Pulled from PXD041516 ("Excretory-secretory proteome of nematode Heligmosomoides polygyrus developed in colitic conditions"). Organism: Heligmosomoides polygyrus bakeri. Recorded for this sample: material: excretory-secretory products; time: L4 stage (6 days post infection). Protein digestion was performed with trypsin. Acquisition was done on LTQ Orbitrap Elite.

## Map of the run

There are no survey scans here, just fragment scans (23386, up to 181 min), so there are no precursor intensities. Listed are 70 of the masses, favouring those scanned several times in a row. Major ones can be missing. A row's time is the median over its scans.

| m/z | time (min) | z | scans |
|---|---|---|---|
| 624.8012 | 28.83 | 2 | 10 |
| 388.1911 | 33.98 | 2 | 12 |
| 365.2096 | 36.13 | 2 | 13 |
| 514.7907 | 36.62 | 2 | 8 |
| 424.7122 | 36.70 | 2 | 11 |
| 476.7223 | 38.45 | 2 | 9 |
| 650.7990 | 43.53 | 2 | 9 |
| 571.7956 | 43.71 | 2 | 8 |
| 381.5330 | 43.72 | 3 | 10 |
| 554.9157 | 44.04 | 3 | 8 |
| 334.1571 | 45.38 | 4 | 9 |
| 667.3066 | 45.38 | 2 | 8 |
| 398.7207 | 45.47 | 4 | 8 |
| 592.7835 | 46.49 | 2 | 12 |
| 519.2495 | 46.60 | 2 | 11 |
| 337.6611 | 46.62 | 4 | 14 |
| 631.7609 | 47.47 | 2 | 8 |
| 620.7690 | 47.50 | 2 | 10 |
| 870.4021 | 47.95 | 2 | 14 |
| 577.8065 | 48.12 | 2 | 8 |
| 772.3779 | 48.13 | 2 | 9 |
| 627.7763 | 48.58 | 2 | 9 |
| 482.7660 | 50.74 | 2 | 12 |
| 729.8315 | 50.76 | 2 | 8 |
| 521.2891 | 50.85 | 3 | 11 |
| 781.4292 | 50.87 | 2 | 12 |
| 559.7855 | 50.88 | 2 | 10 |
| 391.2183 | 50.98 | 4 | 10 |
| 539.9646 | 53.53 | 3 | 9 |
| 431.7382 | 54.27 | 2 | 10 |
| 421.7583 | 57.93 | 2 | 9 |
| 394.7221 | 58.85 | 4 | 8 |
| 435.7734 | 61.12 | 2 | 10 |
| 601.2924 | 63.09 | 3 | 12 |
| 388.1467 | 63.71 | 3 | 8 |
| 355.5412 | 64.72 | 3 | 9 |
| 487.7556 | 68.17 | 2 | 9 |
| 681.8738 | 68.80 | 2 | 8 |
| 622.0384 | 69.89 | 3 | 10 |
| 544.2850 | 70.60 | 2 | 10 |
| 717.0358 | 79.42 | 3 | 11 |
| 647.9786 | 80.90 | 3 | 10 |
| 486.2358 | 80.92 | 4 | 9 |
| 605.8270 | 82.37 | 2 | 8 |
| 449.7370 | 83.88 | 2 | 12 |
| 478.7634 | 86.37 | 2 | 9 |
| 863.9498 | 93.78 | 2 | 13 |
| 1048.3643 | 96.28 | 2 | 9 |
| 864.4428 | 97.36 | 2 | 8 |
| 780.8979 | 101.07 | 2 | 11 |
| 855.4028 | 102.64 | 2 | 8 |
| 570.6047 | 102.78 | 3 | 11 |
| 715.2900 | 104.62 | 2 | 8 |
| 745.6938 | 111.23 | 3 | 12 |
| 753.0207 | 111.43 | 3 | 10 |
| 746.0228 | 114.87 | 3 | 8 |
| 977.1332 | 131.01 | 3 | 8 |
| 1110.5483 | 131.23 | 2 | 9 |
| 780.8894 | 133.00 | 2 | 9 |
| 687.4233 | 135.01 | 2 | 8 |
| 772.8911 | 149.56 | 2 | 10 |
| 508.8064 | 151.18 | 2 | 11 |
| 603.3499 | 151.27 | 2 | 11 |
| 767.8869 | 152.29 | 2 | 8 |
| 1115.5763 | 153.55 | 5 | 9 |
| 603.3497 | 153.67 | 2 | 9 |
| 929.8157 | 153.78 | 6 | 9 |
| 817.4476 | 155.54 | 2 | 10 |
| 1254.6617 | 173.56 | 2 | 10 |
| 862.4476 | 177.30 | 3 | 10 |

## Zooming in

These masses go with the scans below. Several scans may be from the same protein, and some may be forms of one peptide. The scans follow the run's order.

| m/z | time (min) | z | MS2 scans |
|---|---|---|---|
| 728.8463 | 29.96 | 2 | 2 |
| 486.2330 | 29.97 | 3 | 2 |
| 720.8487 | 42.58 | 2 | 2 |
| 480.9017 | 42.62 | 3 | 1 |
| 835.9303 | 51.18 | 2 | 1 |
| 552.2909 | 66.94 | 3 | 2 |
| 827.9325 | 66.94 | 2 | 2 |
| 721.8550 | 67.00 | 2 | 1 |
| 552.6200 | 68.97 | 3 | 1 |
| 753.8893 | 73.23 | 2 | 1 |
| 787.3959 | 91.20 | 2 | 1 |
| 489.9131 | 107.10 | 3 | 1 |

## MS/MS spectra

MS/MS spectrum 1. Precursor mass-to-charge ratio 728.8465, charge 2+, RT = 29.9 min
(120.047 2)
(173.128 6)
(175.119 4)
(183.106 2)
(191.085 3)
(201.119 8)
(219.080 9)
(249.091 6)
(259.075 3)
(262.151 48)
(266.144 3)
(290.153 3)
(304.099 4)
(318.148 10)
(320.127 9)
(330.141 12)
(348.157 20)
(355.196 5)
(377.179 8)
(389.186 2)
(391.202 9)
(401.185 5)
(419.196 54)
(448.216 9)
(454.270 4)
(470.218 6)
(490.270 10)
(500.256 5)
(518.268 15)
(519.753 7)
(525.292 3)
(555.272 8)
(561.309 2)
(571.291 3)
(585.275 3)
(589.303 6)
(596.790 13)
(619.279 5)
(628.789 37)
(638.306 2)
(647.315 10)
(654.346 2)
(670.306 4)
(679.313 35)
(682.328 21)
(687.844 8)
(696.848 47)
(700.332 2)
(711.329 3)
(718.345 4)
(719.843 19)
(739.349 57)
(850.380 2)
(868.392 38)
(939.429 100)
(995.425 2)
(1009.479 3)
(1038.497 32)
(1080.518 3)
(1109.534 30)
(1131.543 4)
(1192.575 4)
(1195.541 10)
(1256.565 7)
Assignment: VTM(+15.99)AVAEGPHADSR - 99%
Protein: LLGL domain-containing protein (HPBE_LOCUS19016, A0A183GAH0)
Matched peaks: 939.43 y9 | 739.35 y7 | 419.20 b4 | 262.15 y2 | 696.85 prec-CH4SO(2+) | 868.39 y8 | 628.79 y12(2+) | 679.31 y13(2+) | 1038.50 y10 | 1109.53 y11 | 682.33 y6 | 348.16 b3 | 719.84 prec-H2O(2+) | 518.27 b5 | 596.79 y12-CH4SO(2+) | 490.27 a5 | 1195.54 b12 | 318.15 internal M(+15.99)AV | 647.32 y13-CH4SO(2+) | 391.20 a4 | 448.22 y4 | 320.13 internal TM(+15.99)A | 219.08 internal M(+15.99)A | 555.27 y11(2+) | 377.18 y3 | 519.75 y10(2+) | 1256.57 y12 | 589.30 b6 | 173.13 a2 | 249.09 internal TM(+15.99) | 470.22 y9(2+) | 355.20 b4-CH4SO | 401.19 b4-H2O | 500.26 b5-H2O | 670.31 y13-H2O(2+) | 1131.54 b12-CH4SO | 718.35 b7 | 175.12 y1 | 454.27 b5-CH4SO | 1192.58 y12-CH4SO | 571.29 b6-H2O | 1009.48 b10 | 585.28 y5 | 1080.52 b11 | 191.09 internal M(+15.99)A-CO | 850.38 y8-H2O | 389.19 internal M(+15.99)AVA | 700.33 b7-H2O | 654.35 b7-CH4SO | 561.31 a6

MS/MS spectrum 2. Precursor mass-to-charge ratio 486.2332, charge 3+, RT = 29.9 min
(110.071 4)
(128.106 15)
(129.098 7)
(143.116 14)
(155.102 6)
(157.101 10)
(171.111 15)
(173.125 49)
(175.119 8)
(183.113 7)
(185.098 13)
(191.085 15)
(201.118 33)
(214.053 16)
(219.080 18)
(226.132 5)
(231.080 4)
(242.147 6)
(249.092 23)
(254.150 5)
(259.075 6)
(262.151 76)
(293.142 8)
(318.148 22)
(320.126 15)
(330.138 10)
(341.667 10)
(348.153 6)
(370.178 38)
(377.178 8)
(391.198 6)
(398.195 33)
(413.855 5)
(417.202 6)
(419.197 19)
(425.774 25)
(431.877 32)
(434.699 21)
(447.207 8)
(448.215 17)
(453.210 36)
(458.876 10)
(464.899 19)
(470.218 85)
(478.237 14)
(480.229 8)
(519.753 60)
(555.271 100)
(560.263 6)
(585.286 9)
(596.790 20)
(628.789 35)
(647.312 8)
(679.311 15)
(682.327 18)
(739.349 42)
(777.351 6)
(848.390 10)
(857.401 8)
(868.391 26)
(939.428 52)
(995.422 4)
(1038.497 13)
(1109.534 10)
The same neutral mass as scan 1, at another charge and at about the same time. Shared peaks include that scan's y9, y9(2+), y10, y10(2+), y11, y11(2+), y12(2+) and y13(2+).
Assignment: VTM(+15.99)AVAEGPHADSR - 99%
Protein: LLGL domain-containing protein (HPBE_LOCUS19016, A0A183GAH0)
Matched peaks: 555.27 y11(2+) | 470.22 y9(2+) | 262.15 y2 | 519.75 y10(2+) | 939.43 y9 | 739.35 y7 | 370.18 y7(2+) | 453.21 y13(3+) | 628.79 y12(2+) | 868.39 y8 | 249.09 internal TM(+15.99) | 318.15 internal M(+15.99)AV | 434.70 y8(2+) | 596.79 y12-CH4SO(2+) | 419.20 b4 | 464.90 prec-CH4SO(3+) | 682.33 y6 | 219.08 internal M(+15.99)A | 448.22 y4 | 679.31 y13(2+) | 171.11 internal AV | 191.09 internal M(+15.99)A-CO | 320.13 internal TM(+15.99)A | 143.12 internal AV-CO | 1038.50 y10 | 1109.53 y11 | 341.67 y6(2+) | 480.23 prec-H2O(3+) | 377.18 y3 | 175.12 y1 | 293.14 y5(2+) | 647.31 y13-CH4SO(2+) | 183.11 b2-H2O | 391.20 a4 | 231.08 internal TM(+15.99)-H2O | 110.07 immonium H

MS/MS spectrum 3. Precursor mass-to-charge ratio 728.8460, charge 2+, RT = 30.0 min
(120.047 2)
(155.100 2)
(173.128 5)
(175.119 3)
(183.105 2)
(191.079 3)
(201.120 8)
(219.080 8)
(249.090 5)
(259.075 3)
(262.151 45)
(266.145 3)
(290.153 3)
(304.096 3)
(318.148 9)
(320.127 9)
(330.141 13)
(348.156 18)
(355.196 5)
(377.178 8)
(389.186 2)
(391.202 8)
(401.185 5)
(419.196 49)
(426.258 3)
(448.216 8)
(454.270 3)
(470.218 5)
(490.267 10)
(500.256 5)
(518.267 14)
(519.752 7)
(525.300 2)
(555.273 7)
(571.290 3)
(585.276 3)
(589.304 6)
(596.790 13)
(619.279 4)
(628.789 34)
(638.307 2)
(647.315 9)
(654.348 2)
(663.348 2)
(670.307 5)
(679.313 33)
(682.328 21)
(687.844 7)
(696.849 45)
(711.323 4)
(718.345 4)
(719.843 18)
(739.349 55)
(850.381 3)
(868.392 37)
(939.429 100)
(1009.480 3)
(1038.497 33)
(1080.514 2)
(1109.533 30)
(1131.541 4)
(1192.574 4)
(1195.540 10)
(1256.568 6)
Same neutral mass as scan 2, in a different charge state and at about the same time. The peaks in common include scan 2's y9, y9(2+), y10, y10(2+), y11, y11(2+), y12(2+) and y13(2+).
Assignment: VTM(+15.99)AVAEGPHADSR - 99%
Protein: LLGL domain-containing protein (HPBE_LOCUS19016, A0A183GAH0)
Matched peaks: 939.43 y9 | 739.35 y7 | 419.20 b4 | 696.85 prec-CH4SO(2+) | 262.15 y2 | 868.39 y8 | 628.79 y12(2+) | 679.31 y13(2+) | 1038.50 y10 | 1109.53 y11 | 682.33 y6 | 348.16 b3 | 719.84 prec-H2O(2+) | 518.27 b5 | 596.79 y12-CH4SO(2+) | 490.27 a5 | 1195.54 b12 | 647.32 y13-CH4SO(2+) | 318.15 internal M(+15.99)AV | 320.13 internal TM(+15.99)A | 448.22 y4 | 219.08 internal M(+15.99)A | 391.20 a4 | 377.18 y3 | 519.75 y10(2+) | 555.27 y11(2+) | 1256.57 y12 | 589.30 b6 | 470.22 y9(2+) | 173.13 a2 | 355.20 b4-CH4SO | 670.31 y13-H2O(2+) | 500.26 b5-H2O | 249.09 internal TM(+15.99) | 401.19 b4-H2O | 718.35 b7 | 1131.54 b12-CH4SO | 1192.57 y12-CH4SO | 454.27 b5-CH4SO | 175.12 y1 | 1009.48 b10 | 850.38 y8-H2O | 585.28 y5 | 571.29 b6-H2O | 1080.51 b11 | 525.30 b6-CH4SO | 389.19 internal M(+15.99)AVA | 654.35 b7-CH4SO

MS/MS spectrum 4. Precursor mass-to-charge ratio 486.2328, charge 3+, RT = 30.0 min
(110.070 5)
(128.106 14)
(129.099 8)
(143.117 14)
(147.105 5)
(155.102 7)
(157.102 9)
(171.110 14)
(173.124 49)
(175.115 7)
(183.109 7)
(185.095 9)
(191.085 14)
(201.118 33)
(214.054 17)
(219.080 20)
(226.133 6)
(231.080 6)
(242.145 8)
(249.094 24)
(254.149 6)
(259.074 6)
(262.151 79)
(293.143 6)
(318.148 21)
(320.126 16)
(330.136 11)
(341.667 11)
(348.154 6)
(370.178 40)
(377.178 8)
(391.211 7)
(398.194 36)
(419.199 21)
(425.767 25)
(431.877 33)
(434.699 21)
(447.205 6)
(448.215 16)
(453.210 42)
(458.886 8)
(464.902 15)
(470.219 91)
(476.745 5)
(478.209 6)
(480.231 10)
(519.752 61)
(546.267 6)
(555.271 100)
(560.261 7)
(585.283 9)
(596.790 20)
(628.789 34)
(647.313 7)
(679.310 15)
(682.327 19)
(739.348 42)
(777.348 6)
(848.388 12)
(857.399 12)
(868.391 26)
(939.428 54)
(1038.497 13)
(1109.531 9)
Same neutral mass as scan 3, at another charge and at about the same time. The peaks in common include that scan's y9, y9(2+), y10, y10(2+), y11, y11(2+), y12(2+) and y13(2+).
Assignment: VTM(+15.99)AVAEGPHADSR - 99%
Protein: LLGL domain-containing protein (HPBE_LOCUS19016, A0A183GAH0)
Matched peaks: 555.27 y11(2+) | 470.22 y9(2+) | 262.15 y2 | 519.75 y10(2+) | 939.43 y9 | 739.35 y7 | 453.21 y13(3+) | 370.18 y7(2+) | 628.79 y12(2+) | 868.39 y8 | 318.15 internal M(+15.99)AV | 434.70 y8(2+) | 419.20 b4 | 596.79 y12-CH4SO(2+) | 219.08 internal M(+15.99)A | 682.33 y6 | 448.22 y4 | 320.13 internal TM(+15.99)A | 464.90 prec-CH4SO(3+) | 679.31 y13(2+) | 191.09 internal M(+15.99)A-CO | 1038.50 y10 | 341.67 y6(2+) | 480.23 prec-H2O(3+) | 1109.53 y11 | 377.18 y3 | 647.31 y13-CH4SO(2+) | 293.14 y5(2+) | 546.27 y11-H2O(2+) | 110.07 immonium H

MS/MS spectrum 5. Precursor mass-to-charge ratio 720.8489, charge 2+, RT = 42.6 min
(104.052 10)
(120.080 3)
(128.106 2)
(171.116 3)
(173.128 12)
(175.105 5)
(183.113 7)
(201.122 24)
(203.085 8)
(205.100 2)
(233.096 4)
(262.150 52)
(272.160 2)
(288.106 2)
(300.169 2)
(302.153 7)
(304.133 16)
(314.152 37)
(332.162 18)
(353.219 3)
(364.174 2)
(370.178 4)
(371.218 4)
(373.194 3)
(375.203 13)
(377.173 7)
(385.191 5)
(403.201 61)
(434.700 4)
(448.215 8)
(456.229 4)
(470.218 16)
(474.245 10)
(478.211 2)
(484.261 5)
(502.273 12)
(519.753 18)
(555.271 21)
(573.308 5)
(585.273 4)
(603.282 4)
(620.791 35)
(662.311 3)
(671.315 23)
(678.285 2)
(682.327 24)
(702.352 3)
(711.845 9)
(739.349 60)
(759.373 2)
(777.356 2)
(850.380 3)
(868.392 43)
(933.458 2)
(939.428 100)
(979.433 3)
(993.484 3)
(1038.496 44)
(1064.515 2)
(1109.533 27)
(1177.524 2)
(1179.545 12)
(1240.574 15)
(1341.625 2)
Compared with scan 4, this peptide measures about 15.99 Da lighter. The peaks in common include that scan's y8, y8(2+), y9, y9(2+), y10, y10(2+), y11 and y11(2+). Moved by the same mass, divided by the ion's charge: that scan's b4 to 403.20, y12(2+) to 620.79, y13(2+) to 671.32.
Assignment: VTMAVAEGPHADSR - 99%
Protein: LLGL domain-containing protein (HPBE_LOCUS19016, A0A183GAH0)
Matched peaks: 939.43 y9 | 403.20 b4 | 739.35 y7 | 262.15 y2 | 1038.50 y10 | 868.39 y8 | 314.15 b3-H2O | 620.79 y12(2+) | 1109.53 y11 | 682.33 y6 | 201.12 b2 | 671.32 y13(2+) | 555.27 y11(2+) | 332.16 b3 | 519.75 y10(2+) | 470.22 y9(2+) | 304.13 internal TMA | 1240.57 y12 | 1179.55 b12 | 173.13 a2 | 502.27 b5 | 104.05 immonium M | 711.85 prec-H2O(2+) | 448.22 y4 | 203.09 internal MA | 183.11 b2-H2O | 302.15 internal MAV | 484.26 b5-H2O | 385.19 b4-H2O | 573.31 b6 | 585.27 y5 | 233.10 internal TM | 370.18 y7(2+) | 434.70 y8(2+) | 662.31 y13-H2O(2+) | 702.35 b7 | 993.48 b10 | 850.38 y8-H2O | 1064.52 b11 | 205.10 internal TM-CO | 1341.63 y13 | 759.37 b8

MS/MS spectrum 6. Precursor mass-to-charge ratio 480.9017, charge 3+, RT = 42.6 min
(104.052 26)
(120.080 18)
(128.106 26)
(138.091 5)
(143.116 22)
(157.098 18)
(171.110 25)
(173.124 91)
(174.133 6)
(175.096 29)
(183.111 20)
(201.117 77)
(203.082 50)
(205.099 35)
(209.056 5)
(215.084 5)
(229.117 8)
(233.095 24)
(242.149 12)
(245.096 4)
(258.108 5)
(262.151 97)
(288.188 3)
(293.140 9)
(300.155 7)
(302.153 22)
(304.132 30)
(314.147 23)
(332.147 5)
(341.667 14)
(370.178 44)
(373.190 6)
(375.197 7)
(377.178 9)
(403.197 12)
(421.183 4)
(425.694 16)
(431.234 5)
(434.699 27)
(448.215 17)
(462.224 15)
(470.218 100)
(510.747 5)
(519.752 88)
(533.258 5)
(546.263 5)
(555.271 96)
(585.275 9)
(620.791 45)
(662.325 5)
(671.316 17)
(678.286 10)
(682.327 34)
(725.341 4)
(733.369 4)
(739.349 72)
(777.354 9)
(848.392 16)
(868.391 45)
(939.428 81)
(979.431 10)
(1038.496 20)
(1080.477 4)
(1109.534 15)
Same neutral mass as scan 5, in a different charge state and at about the same time. The peaks in common include scan 5's y9, y9(2+), y10, y10(2+), y11, y11(2+), y12(2+) and y13(2+).
Assignment: VTMAVAEGPHADSR - 99%
Protein: LLGL domain-containing protein (HPBE_LOCUS19016, A0A183GAH0)
Matched peaks: 470.22 y9(2+) | 262.15 y2 | 555.27 y11(2+) | 519.75 y10(2+) | 939.43 y9 | 739.35 y7 | 620.79 y12(2+) | 868.39 y8 | 370.18 y7(2+) | 205.10 internal TM-CO | 682.33 y6 | 304.13 internal TMA | 434.70 y8(2+) | 104.05 immonium M | 233.10 internal TM | 302.15 internal MAV | 1038.50 y10 | 183.11 b2-H2O | 671.32 y13(2+) | 448.22 y4 | 425.69 y8-H2O(2+) | 1109.53 y11 | 341.67 y6(2+) | 242.15 internal AVA | 403.20 b4 | 377.18 y3 | 585.28 y5 | 293.14 y5(2+) | 300.16 internal VAE | 373.19 internal MAVA | 258.11 internal AEG | 510.75 y10-H2O(2+) | 546.26 y11-H2O(2+) | 215.08 internal TM-H2O | 421.18 internal EGPH

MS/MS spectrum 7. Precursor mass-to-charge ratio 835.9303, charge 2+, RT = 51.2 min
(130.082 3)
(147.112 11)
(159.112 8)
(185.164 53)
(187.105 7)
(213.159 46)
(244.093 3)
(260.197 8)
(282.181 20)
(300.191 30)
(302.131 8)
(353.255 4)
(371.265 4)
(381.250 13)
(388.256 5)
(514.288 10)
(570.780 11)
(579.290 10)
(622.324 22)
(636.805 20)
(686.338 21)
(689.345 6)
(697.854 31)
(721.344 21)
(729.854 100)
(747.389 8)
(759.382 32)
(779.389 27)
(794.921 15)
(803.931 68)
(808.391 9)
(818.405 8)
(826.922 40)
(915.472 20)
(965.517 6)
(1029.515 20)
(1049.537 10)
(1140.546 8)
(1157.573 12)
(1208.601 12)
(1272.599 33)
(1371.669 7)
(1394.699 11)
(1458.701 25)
Assignment: IVSVDQNGVHSM(+15.99)QLK - 99%
Protein: LLGL domain-containing protein (HPBE_LOCUS19016, A0A183GAH0)
Matched peaks: 729.85 y13(2+) | 803.93 prec-CH4SO(2+) | 185.16 a2 | 213.16 b2 | 826.92 prec-H2O(2+) | 1272.60 y11 | 759.38 y6 | 697.85 y13-CH4SO(2+) | 300.19 b3 | 779.39 y14(2+) | 1458.70 y13 | 622.32 y5 | 721.34 y13-NH3(2+) | 686.34 y12(2+) | 282.18 b3-H2O | 915.47 y8 | 636.81 y11(2+) | 1029.52 y9 | 381.25 b4-H2O | 1157.57 y10 | 1208.60 y11-CH4SO | 1394.70 y13-CH4SO | 147.11 y1 | 570.78 y10-NH3(2+) | 579.29 y10(2+) | 1049.54 b10 | 514.29 b5 | 260.20 y2 | 1140.55 y10-NH3 | 747.39 y14-CH4SO(2+) | 1371.67 y12 | 965.52 y9-CH4SO | 388.26 y3 | 244.09 internal DQ

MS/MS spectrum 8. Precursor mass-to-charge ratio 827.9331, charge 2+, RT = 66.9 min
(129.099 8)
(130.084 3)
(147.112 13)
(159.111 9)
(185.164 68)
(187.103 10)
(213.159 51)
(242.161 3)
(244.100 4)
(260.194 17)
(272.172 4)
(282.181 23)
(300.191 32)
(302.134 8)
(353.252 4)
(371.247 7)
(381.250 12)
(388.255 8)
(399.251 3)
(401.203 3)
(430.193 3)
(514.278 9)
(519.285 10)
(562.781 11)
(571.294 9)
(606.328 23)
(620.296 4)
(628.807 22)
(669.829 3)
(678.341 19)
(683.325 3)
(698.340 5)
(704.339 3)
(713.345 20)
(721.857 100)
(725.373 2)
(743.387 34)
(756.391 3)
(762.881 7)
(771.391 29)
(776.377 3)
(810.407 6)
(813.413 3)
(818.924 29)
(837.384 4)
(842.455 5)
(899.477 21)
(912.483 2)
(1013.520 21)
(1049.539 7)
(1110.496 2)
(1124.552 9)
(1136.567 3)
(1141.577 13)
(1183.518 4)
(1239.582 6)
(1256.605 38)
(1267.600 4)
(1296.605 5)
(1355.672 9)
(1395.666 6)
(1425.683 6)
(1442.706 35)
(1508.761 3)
Compared with scan 7, the neutral mass is about 15.99 Da lighter. Shared peaks include that scan's b2, b3, b10, y1, y2 and y3. Moved by the same mass: scan 7's y5 to 606.33, y6 to 743.39, y8 to 899.48, y9 to 1013.52, y10 to 1141.58.
Assignment: IVSVDQNGVHSMQLK - 99%
Protein: LLGL domain-containing protein (HPBE_LOCUS19016, A0A183GAH0)
Matched peaks: 721.86 y13(2+) | 185.16 a2 | 213.16 b2 | 1256.61 y11 | 1442.71 y13 | 743.39 y6 | 300.19 b3 | 818.92 prec-H2O(2+) | 771.39 y14(2+) | 606.33 y5 | 282.18 b3-H2O | 628.81 y11(2+) | 899.48 y8 | 1013.52 y9 | 713.35 y13-NH3(2+) | 678.34 y12(2+) | 260.19 y2 | 147.11 y1 | 1141.58 y10 | 381.25 b4-H2O | 562.78 y10-NH3(2+) | 1124.55 y10-NH3 | 1355.67 y12 | 571.29 y10(2+) | 302.13 internal SVD | 388.26 y3 | 1049.54 b10 | 762.88 y14-NH3(2+) | 1239.58 y11-NH3 | 1425.68 y13-NH3 | 1395.67 b13 | 842.46 y7 | 698.34 b13(2+) | 1267.60 b12 | 620.30 y11-NH3(2+) | 813.41 b8 | 401.20 internal VSVD | 430.19 internal SVDQ | 669.83 y12-NH3(2+) | 130.08 y1-NH3 | 1136.57 b11 | 1508.76 b14 | 756.39 b7 | 725.37 y6-H2O | 912.48 b9

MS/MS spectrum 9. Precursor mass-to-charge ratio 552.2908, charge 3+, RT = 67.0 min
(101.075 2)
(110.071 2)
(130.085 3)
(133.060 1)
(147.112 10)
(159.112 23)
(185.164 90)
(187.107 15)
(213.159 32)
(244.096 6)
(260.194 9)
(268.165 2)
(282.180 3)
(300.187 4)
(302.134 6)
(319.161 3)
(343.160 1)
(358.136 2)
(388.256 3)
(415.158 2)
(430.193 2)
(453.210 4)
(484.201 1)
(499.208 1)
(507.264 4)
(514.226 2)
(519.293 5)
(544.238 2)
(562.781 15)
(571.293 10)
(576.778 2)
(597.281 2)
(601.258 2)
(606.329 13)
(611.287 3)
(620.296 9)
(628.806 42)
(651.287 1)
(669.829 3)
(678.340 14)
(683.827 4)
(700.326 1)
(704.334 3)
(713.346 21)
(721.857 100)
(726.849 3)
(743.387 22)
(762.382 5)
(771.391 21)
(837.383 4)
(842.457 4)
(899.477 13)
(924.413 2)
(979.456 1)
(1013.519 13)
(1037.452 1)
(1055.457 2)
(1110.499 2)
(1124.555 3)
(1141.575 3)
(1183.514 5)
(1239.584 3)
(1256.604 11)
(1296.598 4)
Same neutral mass as scan 8, at another charge and at about the same time. Recurring here: scan 8's y9, y10, y10(2+), y11, y11(2+), y12(2+), y13(2+) and y14(2+).
Assignment: IVSVDQNGVHSMQLK - 99%
Protein: LLGL domain-containing protein (HPBE_LOCUS19016, A0A183GAH0)
Matched peaks: 721.86 y13(2+) | 185.16 a2 | 628.81 y11(2+) | 213.16 b2 | 159.11 internal VS-CO | 743.39 y6 | 771.39 y14(2+) | 713.35 y13-NH3(2+) | 562.78 y10-NH3(2+) | 187.11 internal VS | 678.34 y12(2+) | 899.48 y8 | 606.33 y5 | 1013.52 y9 | 1256.60 y11 | 571.29 y10(2+) | 147.11 y1 | 260.19 y2 | 620.30 y11-NH3(2+) | 302.13 internal SVD | 762.38 y14-H2O(2+) | 519.29 y4 | 842.46 y7 | 507.26 y9(2+) | 130.09 y1-NH3 | 388.26 y3 | 669.83 y12-NH3(2+) | 282.18 b3-H2O | 1141.58 y10 | 1124.56 y10-NH3 | 1239.58 y11-NH3 | 430.19 internal SVDQ | 358.14 internal DQN | 415.16 internal DQNG | 110.07 immonium H | 484.20 internal HSMQ | 343.16 internal VDQ

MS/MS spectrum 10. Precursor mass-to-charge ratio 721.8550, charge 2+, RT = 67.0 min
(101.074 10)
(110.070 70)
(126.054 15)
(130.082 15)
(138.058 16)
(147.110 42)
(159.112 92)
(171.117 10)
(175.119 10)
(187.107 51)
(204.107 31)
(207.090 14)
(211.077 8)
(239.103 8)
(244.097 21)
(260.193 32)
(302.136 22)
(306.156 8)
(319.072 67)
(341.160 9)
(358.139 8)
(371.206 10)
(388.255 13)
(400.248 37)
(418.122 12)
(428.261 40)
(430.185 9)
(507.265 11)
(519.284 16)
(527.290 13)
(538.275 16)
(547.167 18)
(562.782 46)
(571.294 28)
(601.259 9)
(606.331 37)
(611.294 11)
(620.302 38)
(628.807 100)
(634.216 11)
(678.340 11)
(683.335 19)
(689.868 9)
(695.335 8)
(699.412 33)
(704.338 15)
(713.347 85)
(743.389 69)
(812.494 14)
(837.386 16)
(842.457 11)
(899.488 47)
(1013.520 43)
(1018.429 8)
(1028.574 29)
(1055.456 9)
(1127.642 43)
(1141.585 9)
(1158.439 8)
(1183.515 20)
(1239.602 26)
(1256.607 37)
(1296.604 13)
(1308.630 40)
Compared with scan 9, the neutral mass is about 212.16 Da lighter. Shared peaks include that scan's y8, y9, y9(2+), y10, y10(2+), y11, y11(2+) and y12(2+).
Assignment: SVDQNGVHSMQLK - 99%
Protein: LLGL domain-containing protein (HPBE_LOCUS19016, A0A183GAH0)
Matched peaks: 628.81 y11(2+) | 159.11 a2 | 713.35 prec-NH3(2+) | 110.07 immonium H | 743.39 y6 | 187.11 b2 | 899.49 y8 | 562.78 y10-NH3(2+) | 1013.52 y9 | 606.33 y5 | 1256.61 y11 | 571.29 y10(2+) | 302.14 b3 | 1183.52 b11 | 837.39 b8 | 388.26 y3 | 1296.60 b12 | 678.34 y12(2+) | 507.27 y9(2+) | 842.46 y7 | 601.26 b6 | 1141.59 y10 | 1055.46 b10 | 358.14 internal DQN

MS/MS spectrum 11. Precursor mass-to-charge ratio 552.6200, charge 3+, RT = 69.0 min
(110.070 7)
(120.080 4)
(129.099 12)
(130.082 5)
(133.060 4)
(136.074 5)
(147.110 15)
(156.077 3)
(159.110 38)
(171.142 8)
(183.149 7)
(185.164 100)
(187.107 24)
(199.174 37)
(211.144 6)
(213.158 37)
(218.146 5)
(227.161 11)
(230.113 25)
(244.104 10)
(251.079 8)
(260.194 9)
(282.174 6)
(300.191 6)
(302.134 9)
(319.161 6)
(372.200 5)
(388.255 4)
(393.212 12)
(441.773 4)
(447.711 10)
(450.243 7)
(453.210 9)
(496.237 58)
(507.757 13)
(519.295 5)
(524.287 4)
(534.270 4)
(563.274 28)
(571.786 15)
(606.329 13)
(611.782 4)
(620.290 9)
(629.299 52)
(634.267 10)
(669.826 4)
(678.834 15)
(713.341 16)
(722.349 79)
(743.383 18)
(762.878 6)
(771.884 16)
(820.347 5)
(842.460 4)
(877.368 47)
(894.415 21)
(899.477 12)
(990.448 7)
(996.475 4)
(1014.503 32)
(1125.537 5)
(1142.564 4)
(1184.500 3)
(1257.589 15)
Relative to scan 8, the neutral mass is about 0.99 Da heavier. Shared peaks include scan 8's b2, b3, y2, y3, y5, y6, y7 and y8. Shifted by that mass, divided by the ion's charge: that scan's y9 to 1014.50, y10 to 1142.56, y10(2+) to 571.79, y11 to 1257.59, y11(2+) to 629.30.
Assignment: IVSVDQN(+0.98)GVHSMQLK - 99%
Protein: LLGL domain-containing protein (HPBE_LOCUS19016, A0A183GAH0)
Matched peaks: 185.16 a2 | 722.35 y13(2+) | 629.30 y11(2+) | 213.16 b2 | 1014.50 y9 | 563.27 y10-NH3(2+) | 187.11 internal VS | 743.38 y6 | 771.88 y14(2+) | 713.34 y13-H2O(2+) | 678.83 y12(2+) | 1257.59 y11 | 571.79 y10(2+) | 606.33 y5 | 507.76 y9(2+) | 899.48 y8 | 302.13 internal SVD | 260.19 y2 | 620.29 y11-H2O(2+) | 450.24 y8(2+) | 110.07 immonium H | 300.19 b3 | 762.88 y14-H2O(2+) | 519.30 y4 | 372.20 y6(2+) | 1125.54 y10-NH3 | 388.26 y3 | 842.46 y7 | 1142.56 y10 | 669.83 y12-H2O(2+)

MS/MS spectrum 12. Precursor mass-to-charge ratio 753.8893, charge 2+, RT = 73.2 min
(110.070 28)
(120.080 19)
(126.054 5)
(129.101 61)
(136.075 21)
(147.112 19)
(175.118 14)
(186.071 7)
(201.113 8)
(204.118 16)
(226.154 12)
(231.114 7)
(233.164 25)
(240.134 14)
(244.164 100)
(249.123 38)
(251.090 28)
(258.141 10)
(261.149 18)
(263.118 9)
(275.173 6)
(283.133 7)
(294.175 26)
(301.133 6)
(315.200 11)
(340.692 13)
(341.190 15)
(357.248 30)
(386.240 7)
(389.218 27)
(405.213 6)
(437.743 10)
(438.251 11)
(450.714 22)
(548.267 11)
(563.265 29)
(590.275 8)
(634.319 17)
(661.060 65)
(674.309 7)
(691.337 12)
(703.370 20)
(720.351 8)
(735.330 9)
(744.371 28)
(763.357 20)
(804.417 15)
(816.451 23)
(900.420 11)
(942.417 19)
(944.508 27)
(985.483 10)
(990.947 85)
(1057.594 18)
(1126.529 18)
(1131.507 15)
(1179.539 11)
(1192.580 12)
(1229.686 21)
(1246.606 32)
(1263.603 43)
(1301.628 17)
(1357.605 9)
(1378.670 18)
Assignment: KC(+45.99)TALQITSEAAPK - 99%
Protein: LLGL domain-containing protein (HPBE_LOCUS19016, A0A183GAH0)
Matched peaks: 244.16 y2 | 129.10 y1-H2O | 1263.60 b12 | 563.27 b5 | 944.51 y9 | 816.45 y8 | 1229.69 y12 | 703.37 y7 | 147.11 y1 | 1378.67 y13 | 1057.59 y10 | 804.42 b7 | 240.13 internal AAP | 226.15 y2-H2O | 691.34 b6 | 1192.58 b11 | 315.20 y3 | 674.31 b6-NH3 | 386.24 y4

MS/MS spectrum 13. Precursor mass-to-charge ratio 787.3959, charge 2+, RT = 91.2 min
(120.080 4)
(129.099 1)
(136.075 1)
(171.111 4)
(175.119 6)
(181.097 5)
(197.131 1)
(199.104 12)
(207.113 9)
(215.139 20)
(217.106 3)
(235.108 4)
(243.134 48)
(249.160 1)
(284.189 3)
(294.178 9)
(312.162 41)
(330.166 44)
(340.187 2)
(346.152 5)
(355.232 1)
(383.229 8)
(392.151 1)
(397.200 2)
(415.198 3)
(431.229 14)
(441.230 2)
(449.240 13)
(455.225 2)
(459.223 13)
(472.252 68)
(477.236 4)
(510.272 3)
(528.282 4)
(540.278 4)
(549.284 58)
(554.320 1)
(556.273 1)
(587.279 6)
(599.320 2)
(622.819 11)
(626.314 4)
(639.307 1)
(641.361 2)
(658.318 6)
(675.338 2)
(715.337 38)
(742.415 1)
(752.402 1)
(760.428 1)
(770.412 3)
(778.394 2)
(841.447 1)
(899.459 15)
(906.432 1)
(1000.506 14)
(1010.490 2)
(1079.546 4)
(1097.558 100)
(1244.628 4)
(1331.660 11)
Assignment: LESFPTIAGADPAER - 99%
Protein: LLGL domain-containing protein (HPBE_LOCUS19016, A0A183GAH0)
Matched peaks: 1097.56 y11 | 472.25 y4 | 549.28 y11(2+) | 243.13 b2 | 330.17 b3 | 715.34 y7 | 215.14 a2 | 899.46 y9 | 1000.51 y10 | 459.22 b4-H2O | 449.24 a4 | 622.82 y12(2+) | 1331.66 y13 | 207.11 internal SF-CO | 383.23 internal PTIA | 587.28 y5 | 658.32 y6 | 175.12 y1 | 120.08 immonium F | 477.24 b4 | 540.28 y11-H2O(2+) | 1079.55 y11-H2O | 1244.63 y12 | 235.11 internal SF | 770.41 b7-H2O | 675.34 b6 | 778.39 prec-H2O(2+) | 441.23 y9-H2O(2+) | 455.23 y4-NH3 | 841.45 b8-H2O | 556.27 b5-H2O

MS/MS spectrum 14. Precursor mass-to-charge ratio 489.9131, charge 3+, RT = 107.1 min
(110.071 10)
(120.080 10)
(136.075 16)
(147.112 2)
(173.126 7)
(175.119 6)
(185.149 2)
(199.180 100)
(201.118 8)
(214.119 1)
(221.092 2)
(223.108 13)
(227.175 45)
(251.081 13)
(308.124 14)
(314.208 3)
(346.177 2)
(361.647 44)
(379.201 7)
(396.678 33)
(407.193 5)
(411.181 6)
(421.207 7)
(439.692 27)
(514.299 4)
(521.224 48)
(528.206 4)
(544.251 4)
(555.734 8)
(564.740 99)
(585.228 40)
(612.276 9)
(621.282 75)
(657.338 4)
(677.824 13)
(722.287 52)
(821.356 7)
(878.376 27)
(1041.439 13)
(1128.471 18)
Assignment: LLISYGVHGC(+45.99)GFR - 99%
Protein: LLGL domain-containing protein (HPBE_LOCUS19016, A0A183GAH0)
Matched peaks: 199.18 a2 | 564.74 y10(2+) | 621.28 y11(2+) | 722.29 y6 | 521.22 y9(2+) | 227.18 b2 | 361.65 y6(2+) | 585.23 y5 | 878.38 y8 | 439.69 y8(2+) | 1128.47 y10 | 136.08 immonium Y | 308.12 internal SYG | 1041.44 y9 | 677.82 y12(2+) | 110.07 immonium H | 120.08 immonium F | 612.28 y11-H2O(2+) | 555.73 y10-H2O(2+) | 421.21 internal ISYG | 821.36 y7 | 411.18 y7(2+) | 175.12 y1 | 407.19 internal SYGV | 528.21 y4 | 314.21 internal LIS | 221.09 internal YG

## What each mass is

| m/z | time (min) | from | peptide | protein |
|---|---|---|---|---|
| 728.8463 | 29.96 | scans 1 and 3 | VTM(+15.99)AVAEGPHADSR | LLGL domain-containing protein (A0A183GAH0) |
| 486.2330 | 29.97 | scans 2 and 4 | VTM(+15.99)AVAEGPHADSR | LLGL domain-containing protein (A0A183GAH0) |
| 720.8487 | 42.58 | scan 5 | VTMAVAEGPHADSR | LLGL domain-containing protein (A0A183GAH0) |
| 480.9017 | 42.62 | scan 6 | VTMAVAEGPHADSR | LLGL domain-containing protein (A0A183GAH0) |
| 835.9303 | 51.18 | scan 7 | IVSVDQNGVHSM(+15.99)QLK | LLGL domain-containing protein (A0A183GAH0) |
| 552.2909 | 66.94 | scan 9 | IVSVDQNGVHSMQLK | LLGL domain-containing protein (A0A183GAH0) |
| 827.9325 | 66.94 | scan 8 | IVSVDQNGVHSMQLK | LLGL domain-containing protein (A0A183GAH0) |
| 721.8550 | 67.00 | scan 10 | SVDQNGVHSMQLK | LLGL domain-containing protein (A0A183GAH0) |
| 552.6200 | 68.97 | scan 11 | IVSVDQN(+0.98)GVHSMQLK | LLGL domain-containing protein (A0A183GAH0) |
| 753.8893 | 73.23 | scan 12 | KC(+45.99)TALQITSEAAPK | LLGL domain-containing protein (A0A183GAH0) |
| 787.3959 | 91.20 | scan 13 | LESFPTIAGADPAER | LLGL domain-containing protein (A0A183GAH0) |
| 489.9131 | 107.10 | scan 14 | LLISYGVHGC(+45.99)GFR | LLGL domain-containing protein (A0A183GAH0) |

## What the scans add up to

- Scans 1, 2, 3, 4, 5, 6, 7, 8, 9, 10, 11, 12, 13 and 14: 6 peptides of LLGL domain-containing protein (HPBE_LOCUS19016, A0A183GAH0). These scans cover residues 121-149, 200-212, 227-240 and 309-323 of its 325 residues.